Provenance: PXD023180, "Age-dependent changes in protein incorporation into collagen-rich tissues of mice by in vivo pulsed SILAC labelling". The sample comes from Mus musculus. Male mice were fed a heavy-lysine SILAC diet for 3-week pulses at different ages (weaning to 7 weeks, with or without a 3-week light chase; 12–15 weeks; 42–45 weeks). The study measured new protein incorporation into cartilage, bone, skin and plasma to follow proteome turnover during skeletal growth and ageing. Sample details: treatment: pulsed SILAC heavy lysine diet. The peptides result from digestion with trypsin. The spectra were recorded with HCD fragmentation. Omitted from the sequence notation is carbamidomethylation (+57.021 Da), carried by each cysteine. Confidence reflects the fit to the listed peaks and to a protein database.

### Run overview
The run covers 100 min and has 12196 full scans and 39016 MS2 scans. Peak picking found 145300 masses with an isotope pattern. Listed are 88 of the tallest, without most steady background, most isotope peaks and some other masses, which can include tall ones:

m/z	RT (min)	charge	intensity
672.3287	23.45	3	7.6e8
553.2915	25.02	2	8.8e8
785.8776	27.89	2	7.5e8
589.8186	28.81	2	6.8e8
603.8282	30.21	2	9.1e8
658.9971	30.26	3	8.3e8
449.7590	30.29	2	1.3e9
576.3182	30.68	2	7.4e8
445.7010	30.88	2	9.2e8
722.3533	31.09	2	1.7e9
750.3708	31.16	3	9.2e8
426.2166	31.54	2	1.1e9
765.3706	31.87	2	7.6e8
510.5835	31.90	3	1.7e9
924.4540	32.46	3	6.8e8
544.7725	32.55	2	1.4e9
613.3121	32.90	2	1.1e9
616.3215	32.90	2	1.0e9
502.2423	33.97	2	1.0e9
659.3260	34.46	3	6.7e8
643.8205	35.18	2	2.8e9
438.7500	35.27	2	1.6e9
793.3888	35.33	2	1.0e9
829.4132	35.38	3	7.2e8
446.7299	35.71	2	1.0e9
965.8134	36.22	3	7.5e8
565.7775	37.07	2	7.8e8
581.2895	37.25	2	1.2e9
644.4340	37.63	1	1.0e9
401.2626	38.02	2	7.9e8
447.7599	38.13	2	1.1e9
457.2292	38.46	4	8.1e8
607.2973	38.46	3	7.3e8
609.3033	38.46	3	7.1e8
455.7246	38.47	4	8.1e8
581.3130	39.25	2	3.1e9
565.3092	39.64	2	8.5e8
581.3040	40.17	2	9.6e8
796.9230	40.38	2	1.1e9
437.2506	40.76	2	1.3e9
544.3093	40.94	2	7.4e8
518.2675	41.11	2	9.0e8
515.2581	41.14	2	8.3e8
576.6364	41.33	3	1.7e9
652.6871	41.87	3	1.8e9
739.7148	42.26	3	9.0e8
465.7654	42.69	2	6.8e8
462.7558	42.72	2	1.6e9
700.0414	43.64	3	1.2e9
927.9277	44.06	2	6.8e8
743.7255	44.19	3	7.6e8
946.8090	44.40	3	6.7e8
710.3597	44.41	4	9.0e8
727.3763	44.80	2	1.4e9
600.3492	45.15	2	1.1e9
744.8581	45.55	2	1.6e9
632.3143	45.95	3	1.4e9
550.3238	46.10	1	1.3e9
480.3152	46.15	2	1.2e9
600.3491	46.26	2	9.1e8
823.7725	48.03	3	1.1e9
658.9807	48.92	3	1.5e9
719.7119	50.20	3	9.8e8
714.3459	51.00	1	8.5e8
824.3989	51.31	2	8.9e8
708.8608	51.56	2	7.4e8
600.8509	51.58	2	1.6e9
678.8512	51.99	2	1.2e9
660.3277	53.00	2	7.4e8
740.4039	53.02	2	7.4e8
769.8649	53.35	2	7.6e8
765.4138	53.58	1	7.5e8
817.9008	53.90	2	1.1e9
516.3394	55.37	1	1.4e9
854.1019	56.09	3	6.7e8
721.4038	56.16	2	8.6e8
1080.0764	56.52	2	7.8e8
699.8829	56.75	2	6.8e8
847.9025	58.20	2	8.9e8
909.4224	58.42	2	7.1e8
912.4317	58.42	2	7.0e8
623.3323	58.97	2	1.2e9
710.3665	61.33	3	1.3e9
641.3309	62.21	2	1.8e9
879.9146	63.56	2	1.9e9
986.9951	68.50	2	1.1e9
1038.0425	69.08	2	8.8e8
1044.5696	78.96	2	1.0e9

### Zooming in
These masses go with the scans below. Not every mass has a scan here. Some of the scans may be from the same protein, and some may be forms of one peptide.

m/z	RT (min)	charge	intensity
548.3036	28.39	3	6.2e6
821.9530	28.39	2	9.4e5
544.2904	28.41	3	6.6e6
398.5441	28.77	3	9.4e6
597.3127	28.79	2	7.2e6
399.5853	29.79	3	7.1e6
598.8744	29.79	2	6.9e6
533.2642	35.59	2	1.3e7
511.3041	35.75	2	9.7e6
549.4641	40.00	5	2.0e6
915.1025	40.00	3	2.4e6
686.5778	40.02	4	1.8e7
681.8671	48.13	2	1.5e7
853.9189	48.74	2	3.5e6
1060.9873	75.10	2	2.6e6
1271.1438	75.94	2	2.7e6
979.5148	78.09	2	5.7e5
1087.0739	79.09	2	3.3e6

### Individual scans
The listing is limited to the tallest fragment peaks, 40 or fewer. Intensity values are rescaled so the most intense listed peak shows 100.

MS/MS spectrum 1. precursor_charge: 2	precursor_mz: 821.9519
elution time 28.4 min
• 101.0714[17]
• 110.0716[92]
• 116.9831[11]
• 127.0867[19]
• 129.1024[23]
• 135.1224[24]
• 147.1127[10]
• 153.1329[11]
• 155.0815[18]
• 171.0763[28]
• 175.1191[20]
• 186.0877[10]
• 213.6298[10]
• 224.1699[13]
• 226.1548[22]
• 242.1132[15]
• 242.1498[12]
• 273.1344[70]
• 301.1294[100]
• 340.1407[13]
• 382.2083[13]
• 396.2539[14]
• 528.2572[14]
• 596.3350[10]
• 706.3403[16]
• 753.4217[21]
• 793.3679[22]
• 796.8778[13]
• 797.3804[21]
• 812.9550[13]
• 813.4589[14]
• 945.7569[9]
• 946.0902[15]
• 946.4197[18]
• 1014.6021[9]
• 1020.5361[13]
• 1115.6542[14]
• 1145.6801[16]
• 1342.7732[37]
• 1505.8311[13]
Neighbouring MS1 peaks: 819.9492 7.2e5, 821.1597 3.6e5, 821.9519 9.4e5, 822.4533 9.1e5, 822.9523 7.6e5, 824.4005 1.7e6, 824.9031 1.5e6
Leading candidate: HYGGLTGLNK(+6)AETAAK(+6), confident
Protein: Phosphoglycerate mutase 2 (Pgam2, O70250) (or a close relative)
Peak identities: imm H 110.0716; y1-18 135.1224; y1 153.1329; y2 224.1699; a2 273.1344; b2 301.1294; b3-18 340.1407; y4 396.2539; b5 528.2572; y6 596.3350; y15^2 753.4217; y10 1014.6021; y11 1115.6542; y14 1342.7732; y15 1505.8311

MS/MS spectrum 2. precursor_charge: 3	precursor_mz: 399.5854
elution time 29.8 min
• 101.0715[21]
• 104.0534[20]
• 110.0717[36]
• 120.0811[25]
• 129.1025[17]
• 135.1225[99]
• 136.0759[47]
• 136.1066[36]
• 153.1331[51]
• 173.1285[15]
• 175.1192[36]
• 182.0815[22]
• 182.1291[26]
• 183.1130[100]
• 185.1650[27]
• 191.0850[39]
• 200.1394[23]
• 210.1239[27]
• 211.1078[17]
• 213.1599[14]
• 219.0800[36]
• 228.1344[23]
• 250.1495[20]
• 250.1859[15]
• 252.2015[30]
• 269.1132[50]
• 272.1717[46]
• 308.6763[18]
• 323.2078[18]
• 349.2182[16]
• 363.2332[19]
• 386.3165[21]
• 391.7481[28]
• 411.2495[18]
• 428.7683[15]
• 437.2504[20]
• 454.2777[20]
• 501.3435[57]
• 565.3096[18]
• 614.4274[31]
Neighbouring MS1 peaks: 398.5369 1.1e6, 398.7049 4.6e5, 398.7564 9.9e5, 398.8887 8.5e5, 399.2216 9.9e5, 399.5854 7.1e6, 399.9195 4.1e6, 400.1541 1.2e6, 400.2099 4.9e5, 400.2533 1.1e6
Leading candidate: QVLNQIDK(+6)VK(+6), confident
Protein: Alpha-2-HS-glycoprotein (Ahsg, P29699)
Peak identities: a1 101.0715; y1-18 135.1225; y1-17 136.1066; y1 153.1331; a2 200.1394; b2-18 210.1239; b2-17 211.1078; b2 228.1344; y2 252.2015; b3-18 323.2078; internal DK(+6)V 349.2182; y6-17^2 363.2332; y3 386.3165; y7^2 428.7683; b4-18 437.2504; y4 501.3435; b5-18 565.3096; y5 614.4274

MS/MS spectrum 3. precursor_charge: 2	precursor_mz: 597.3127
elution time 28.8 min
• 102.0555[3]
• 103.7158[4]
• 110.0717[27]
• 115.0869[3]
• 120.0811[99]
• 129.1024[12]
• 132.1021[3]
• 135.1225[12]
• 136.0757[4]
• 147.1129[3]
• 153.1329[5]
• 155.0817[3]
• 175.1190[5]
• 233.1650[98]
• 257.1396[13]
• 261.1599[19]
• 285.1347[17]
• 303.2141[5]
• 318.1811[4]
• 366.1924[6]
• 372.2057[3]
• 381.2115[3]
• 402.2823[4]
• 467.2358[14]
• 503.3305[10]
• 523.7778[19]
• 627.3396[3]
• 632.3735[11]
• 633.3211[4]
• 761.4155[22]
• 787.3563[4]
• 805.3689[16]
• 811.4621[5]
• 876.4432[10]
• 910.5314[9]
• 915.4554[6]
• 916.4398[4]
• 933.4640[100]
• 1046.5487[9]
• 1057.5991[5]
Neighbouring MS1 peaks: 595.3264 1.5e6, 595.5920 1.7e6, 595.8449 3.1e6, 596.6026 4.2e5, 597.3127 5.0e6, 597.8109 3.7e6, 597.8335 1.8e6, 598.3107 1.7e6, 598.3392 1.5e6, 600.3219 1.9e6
Leading candidate: FLGDEETVRK, confident
Protein: Phosphoglycerate mutase 2 (Pgam2, O70250) (or a close relative)
Peak identities: imm E 102.0555; imm F 120.0811; y1-18 129.1024; y1 147.1129; a2 233.1650; b2 261.1599; y2 303.2141; b3 318.1811; y6-18^2 372.2057; y6^2 381.2115; y3 402.2823; y8^2 467.2358; y4 503.3305; y9^2 523.7778; y5 632.3735; y6 761.4155; y7 876.4432; y8-18 915.4554; y8-17 916.4398; y8 933.4640; y9 1046.5487

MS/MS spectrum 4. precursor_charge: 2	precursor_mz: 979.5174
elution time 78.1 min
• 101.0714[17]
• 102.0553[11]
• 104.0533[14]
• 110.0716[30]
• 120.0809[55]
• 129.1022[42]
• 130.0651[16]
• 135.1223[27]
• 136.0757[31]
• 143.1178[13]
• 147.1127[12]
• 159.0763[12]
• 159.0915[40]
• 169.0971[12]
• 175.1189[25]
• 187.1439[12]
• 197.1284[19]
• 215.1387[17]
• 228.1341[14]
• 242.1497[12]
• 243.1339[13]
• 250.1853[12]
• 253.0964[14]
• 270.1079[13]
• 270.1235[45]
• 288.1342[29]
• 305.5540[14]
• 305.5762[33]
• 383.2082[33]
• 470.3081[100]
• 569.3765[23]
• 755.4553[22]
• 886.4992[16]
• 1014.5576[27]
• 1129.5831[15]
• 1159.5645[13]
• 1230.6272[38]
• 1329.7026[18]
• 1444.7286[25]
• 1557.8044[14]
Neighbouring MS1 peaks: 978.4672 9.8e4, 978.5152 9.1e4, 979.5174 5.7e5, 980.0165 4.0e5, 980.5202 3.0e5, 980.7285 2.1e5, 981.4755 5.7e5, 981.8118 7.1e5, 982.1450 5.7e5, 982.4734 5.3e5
Leading candidate: WTILDVTDQMWVPVVR, confident
Protein: Phosphoglycerate mutase 2 (Pgam2, O70250)
Peak identities: imm Q 101.0714; imm M 104.0533; imm W 159.0915; y1 175.1189; internal TI-28 187.1439; internal VP 197.1284; internal TI 215.1387; b2-18 270.1235; b2 288.1342; b3-18 383.2082; y4 470.3081; y5 569.3765; y6 755.4553; y7 886.4992; y8 1014.5576; y9 1129.5831; y10 1230.6272; y11 1329.7026; y12 1444.7286; y13 1557.8044

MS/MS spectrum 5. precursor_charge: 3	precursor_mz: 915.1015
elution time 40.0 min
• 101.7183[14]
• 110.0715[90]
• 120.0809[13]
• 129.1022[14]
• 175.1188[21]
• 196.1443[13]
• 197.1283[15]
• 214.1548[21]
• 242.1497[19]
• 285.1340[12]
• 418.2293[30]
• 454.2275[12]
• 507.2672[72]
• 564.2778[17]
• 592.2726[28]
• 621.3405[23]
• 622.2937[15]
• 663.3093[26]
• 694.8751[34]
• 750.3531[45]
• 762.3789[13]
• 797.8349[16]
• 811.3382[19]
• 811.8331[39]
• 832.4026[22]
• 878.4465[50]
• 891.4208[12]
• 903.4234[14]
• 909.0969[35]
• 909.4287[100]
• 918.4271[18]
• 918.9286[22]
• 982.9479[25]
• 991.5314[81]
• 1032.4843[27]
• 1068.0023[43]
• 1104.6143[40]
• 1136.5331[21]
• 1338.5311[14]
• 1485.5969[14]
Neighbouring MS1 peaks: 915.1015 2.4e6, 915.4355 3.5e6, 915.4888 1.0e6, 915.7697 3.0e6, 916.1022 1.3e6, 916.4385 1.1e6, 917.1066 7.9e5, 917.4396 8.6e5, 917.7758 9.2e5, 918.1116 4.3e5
Leading candidate: QLTEHAVEGDCDFHILKQDGQFR, confident
Protein: Alpha-2-HS-glycoprotein (Ahsg, P29699)
Peak identities: imm H 110.0715; imm F 120.0809; y1 175.1188; a2 214.1548; b2 242.1497; internal FH 285.1340; b4-18 454.2275; y4 507.2672; b5-17 592.2726; y10^2 621.3405; y5 622.2937; b6-17 663.3093; y11^2 694.8751; y6 750.3531; b7-17 762.3789; b14-18^2 811.3382; b14-17^2 811.8331; y13^2 832.4026; y7 878.4465; b8-17 891.4208; precursor-18^3 909.0969; precursor-17^3 909.4287; y15^2 918.4271; y15^2 iso1 918.9286; y16^2 982.9479; y8 991.5314; y17^2 1032.4843; y18^2 1068.0023; y9 1104.6143; y19^2 1136.5331; b12-17 1338.5311; b13-17 1485.5969

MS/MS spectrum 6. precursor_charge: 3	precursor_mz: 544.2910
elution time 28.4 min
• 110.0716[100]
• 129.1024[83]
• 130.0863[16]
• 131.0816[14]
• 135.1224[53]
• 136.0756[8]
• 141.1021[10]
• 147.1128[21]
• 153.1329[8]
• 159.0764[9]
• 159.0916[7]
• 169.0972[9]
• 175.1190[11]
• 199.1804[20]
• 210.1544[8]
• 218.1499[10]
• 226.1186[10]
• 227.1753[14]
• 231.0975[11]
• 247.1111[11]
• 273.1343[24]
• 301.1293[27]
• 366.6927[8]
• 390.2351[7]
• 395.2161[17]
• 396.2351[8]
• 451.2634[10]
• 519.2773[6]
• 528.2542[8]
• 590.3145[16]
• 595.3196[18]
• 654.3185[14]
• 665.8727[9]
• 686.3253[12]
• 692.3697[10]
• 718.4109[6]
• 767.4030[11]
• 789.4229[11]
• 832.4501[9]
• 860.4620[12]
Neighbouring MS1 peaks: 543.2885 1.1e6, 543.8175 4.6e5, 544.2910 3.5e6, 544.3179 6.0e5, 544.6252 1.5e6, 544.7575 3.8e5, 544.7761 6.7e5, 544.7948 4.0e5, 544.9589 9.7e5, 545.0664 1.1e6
Leading candidate: HYGGLTGLNKAETAAK, confident
Protein: Phosphoglycerate mutase 2 (Pgam2, O70250) (or a close relative)
Peak identities: imm H 110.0716; y1-18 129.1024; y1-17 130.0863; internal TG-28 131.0816; imm Y 136.0756; y1 147.1128; internal TG 159.0764; y2 218.1499; internal ET 231.0975; a2 273.1343; b2 301.1293; y4 390.2351; y5 519.2773; b5 528.2542; y6 590.3145; y14^2 665.8727; b7 686.3253; y7 718.4109; y8 832.4501

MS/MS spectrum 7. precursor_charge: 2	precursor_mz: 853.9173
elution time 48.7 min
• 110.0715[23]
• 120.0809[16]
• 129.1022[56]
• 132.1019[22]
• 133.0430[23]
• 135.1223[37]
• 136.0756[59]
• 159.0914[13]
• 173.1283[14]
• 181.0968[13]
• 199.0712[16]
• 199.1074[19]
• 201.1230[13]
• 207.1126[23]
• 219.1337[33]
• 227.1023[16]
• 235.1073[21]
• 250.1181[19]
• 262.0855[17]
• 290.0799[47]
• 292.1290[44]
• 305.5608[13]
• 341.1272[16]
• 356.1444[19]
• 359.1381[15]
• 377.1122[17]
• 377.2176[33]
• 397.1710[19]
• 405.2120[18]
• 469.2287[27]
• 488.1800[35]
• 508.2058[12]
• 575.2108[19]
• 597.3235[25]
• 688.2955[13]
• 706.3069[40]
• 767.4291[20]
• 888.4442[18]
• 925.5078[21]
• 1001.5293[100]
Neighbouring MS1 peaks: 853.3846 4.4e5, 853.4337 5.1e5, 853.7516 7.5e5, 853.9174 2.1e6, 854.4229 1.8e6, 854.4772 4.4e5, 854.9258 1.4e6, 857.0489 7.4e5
Leading candidate: YAGLKPEELPTCESL, confident
Protein: Phosphoglycerate mutase 2 (Pgam2, O70250)
Peak identities: y1 132.1019; imm C(cam) 133.0430; imm Y 136.0756; internal PT-18 181.0968; internal PT 199.1074; y2-18 201.1230; a2 207.1126; y2 219.1337; internal PE 227.1023; b2 235.1073; internal TC 262.0855; internal CE 290.0799; b3 292.1290; internal PTC-18 341.1272; internal PEE 356.1444; internal PTC 359.1381; internal CES 377.1122; a4 377.2176; b4 405.2120; internal PEEL 469.2287; internal PTCE 488.1800; y4 508.2058; internal PTCES 575.2108; y6-18 688.2955; y6 706.3069; b8 888.4442; b9 1001.5293

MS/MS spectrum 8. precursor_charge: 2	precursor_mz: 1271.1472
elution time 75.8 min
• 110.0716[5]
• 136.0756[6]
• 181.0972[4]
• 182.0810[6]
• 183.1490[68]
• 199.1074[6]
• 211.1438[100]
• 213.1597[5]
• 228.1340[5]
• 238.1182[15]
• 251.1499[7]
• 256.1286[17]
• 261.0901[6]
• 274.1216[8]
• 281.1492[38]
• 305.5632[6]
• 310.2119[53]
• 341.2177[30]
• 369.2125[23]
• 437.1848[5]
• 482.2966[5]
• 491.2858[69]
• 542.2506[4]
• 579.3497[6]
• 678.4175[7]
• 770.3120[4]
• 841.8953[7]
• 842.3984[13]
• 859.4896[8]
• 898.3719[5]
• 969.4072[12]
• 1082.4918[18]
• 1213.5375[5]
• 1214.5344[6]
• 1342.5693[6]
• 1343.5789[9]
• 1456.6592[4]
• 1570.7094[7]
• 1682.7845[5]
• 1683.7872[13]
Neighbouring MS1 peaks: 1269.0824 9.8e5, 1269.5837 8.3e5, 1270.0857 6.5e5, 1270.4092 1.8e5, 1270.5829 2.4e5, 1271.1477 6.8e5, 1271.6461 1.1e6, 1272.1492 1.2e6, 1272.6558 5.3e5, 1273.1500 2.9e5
Leading candidate: HLEGMSDQAIMELNLPTGIPIVY, probable
Protein: Phosphoglycerate mutase 2 (Pgam2, O70250)
Peak identities: imm H 110.0716; imm Y 136.0756; y1 182.0810; internal PTG-18 238.1182; b2 251.1499; internal PTG 256.1286; y2 281.1492; internal PIV 310.2119; internal LNL 341.2177; internal LPTG 369.2125; y4 491.2858; internal PTGIPI 579.3497; b7 770.3120; b15^2 841.8953; b15^2 iso1 842.3984; y8 859.4896; b8 898.3719; b9 969.4072; b10 1082.4918; b11 1213.5375; b11 iso1 1214.5344; b12 1342.5693; b12 iso1 1343.5789; b15 1682.7845

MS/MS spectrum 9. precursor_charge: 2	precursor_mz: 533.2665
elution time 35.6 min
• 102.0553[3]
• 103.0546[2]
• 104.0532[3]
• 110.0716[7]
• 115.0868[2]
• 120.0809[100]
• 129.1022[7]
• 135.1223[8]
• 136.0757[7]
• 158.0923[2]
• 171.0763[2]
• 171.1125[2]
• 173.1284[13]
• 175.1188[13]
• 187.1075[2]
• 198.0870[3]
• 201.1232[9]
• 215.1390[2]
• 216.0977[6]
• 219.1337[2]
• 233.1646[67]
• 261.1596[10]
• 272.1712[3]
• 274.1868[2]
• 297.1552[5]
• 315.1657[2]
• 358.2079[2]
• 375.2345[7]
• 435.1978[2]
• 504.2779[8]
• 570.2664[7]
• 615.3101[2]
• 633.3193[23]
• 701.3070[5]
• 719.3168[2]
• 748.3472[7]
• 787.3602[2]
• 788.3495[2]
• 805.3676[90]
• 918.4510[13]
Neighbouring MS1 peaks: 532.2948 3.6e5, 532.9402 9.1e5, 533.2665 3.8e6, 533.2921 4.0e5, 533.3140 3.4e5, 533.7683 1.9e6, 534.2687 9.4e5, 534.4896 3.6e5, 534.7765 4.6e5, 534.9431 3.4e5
Against scan 3, this peptide measures about 128.09 Da lighter. Recurring here: that scan's b2. Shifted by that mass: that scan's y2 to 175.1188 (y1 here), y3 to 274.1868 (y2 here), y4 to 375.2345 (y3 here), y5 to 504.2779 (y4 here), y6 to 633.3193 (y5 here).
Leading candidate: FLGDEETVR, confident
Protein: Phosphoglycerate mutase 2 (Pgam2, O70250) (or a close relative)
Peak identities: imm E 102.0553; imm F 120.0809; y1-17 158.0923; internal LG 171.1125; internal TV-28 173.1284; y1 175.1188; internal TV 201.1232; a2 233.1646; b2 261.1596; y2 274.1868; y3-17 358.2079; y3 375.2345; y4 504.2779; y5-18 615.3101; y5 633.3193; y6 748.3472; y7-18 787.3602; y7 805.3676; y8 918.4510

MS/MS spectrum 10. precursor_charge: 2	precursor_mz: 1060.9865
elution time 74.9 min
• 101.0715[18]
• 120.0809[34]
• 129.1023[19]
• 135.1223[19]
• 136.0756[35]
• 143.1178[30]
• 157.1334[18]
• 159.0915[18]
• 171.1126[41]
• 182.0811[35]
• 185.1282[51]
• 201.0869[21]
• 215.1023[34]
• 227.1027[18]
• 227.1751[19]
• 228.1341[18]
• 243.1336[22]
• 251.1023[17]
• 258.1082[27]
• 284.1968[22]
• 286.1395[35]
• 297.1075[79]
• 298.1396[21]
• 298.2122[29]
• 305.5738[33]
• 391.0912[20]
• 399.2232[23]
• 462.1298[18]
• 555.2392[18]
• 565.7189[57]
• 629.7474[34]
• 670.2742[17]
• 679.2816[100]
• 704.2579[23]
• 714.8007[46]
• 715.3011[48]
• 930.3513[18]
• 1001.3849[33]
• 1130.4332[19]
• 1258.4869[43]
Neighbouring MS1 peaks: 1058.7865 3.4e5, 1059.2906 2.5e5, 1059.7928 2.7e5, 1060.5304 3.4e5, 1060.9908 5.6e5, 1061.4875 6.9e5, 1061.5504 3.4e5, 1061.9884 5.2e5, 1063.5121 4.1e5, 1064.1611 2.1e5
Leading candidate: ELACDDPEAEQVALLAVDY, probable
Protein: Alpha-2-HS-glycoprotein (Ahsg, P29699)
Peak identities: imm Q 101.0715; imm Y 136.0756; y1 182.0811; b2 243.1336; internal VAL 284.1968; internal AVD 286.1395; y2 297.1075; internal PEA 298.1396; internal ALL 298.2122; internal CDD 391.0912; internal LAVD 399.2232; internal ACDD 462.1298; internal PEAEQ 555.2392; b6 704.2579; b8 930.3513; b9 1001.3849; b10 1130.4332; b11 1258.4869

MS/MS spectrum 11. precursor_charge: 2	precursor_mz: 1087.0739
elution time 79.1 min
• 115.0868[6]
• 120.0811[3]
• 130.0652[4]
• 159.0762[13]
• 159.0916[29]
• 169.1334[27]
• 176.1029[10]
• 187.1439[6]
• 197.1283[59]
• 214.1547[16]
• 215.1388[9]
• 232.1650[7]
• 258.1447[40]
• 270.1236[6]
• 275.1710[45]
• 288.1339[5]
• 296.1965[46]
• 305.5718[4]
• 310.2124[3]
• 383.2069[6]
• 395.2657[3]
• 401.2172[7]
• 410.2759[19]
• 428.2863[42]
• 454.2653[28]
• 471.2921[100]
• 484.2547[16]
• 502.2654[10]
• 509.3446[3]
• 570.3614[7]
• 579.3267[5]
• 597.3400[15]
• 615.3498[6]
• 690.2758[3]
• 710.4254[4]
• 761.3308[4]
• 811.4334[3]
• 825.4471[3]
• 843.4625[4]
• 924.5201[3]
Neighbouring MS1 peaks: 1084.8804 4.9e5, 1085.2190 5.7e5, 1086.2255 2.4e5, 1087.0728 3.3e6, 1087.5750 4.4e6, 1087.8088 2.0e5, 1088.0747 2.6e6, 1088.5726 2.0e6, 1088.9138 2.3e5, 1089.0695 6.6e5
Leading candidate: TLWTILDVTDQMWVPVVR(cit), probable
Protein: Phosphoglycerate mutase 2 (Pgam2, O70250)
Peak identities: y1-17 159.0762; imm W 159.0916; y1 176.1029; a2 187.1439; b2-18 197.1283; b2 215.1388; y2-17 258.1447; internal WT-18 270.1236; y2 275.1710; internal WT 288.1339; internal VPV 296.1965; b3-18 383.2069; internal VPVV 395.2657; b3 401.2172; y4-17 454.2653; y4 471.2921; b4-18 484.2547; b4 502.2654; y5 570.3614; b5-18 597.3400; b5 615.3498; b6-18 710.4254; b7-18 825.4471; b7 843.4625; b8-18 924.5201

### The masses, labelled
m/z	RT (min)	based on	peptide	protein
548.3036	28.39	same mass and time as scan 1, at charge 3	HYGGLTGLNK(+6)AETAAK(+6)	Pgam2 (or a close relative)
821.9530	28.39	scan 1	HYGGLTGLNK(+6)AETAAK(+6)	Pgam2 (or a close relative)
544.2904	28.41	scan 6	HYGGLTGLNKAETAAK	Pgam2 (or a close relative)
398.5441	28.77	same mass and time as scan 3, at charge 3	FLGDEETVRK	Pgam2 (or a close relative)
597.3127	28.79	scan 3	FLGDEETVRK	Pgam2 (or a close relative)
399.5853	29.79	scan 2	QVLNQIDK(+6)VK(+6)	Ahsg
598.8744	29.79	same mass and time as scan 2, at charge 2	QVLNQIDK(+6)VK(+6)	Ahsg
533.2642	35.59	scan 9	FLGDEETVR	Pgam2 (or a close relative)
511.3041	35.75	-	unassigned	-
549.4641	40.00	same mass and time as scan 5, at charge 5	QLTEHAVEGDCDFHILKQDGQFR	Ahsg
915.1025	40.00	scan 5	QLTEHAVEGDCDFHILKQDGQFR	Ahsg
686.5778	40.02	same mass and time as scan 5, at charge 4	QLTEHAVEGDCDFHILKQDGQFR	Ahsg
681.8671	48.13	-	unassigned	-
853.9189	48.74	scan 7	YAGLKPEELPTCESL	Pgam2
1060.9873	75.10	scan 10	ELACDDPEAEQVALLAVDY	Ahsg
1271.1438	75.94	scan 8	HLEGMSDQAIMELNLPTGIPIVY	Pgam2
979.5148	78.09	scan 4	WTILDVTDQMWVPVVR	Pgam2
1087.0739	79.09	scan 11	TLWTILDVTDQMWVPVVR(cit)	Pgam2

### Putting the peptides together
- Scans 1, 3, 4, 6, 7, 8, 9 and 11: 7 peptides of Phosphoglycerate mutase 2 (Pgam2, O70250). These scans cover residues 66-83, 91-106, 142-156, 196-218 and 232-241 of its 253 residues. 3 of the peptides could also come from a close relative.
- Scans 2, 5 and 10: 3 peptides of Alpha-2-HS-glycoprotein (Ahsg, P29699). These scans cover residues 29-47, 58-67 and 104-126 of its 345 residues.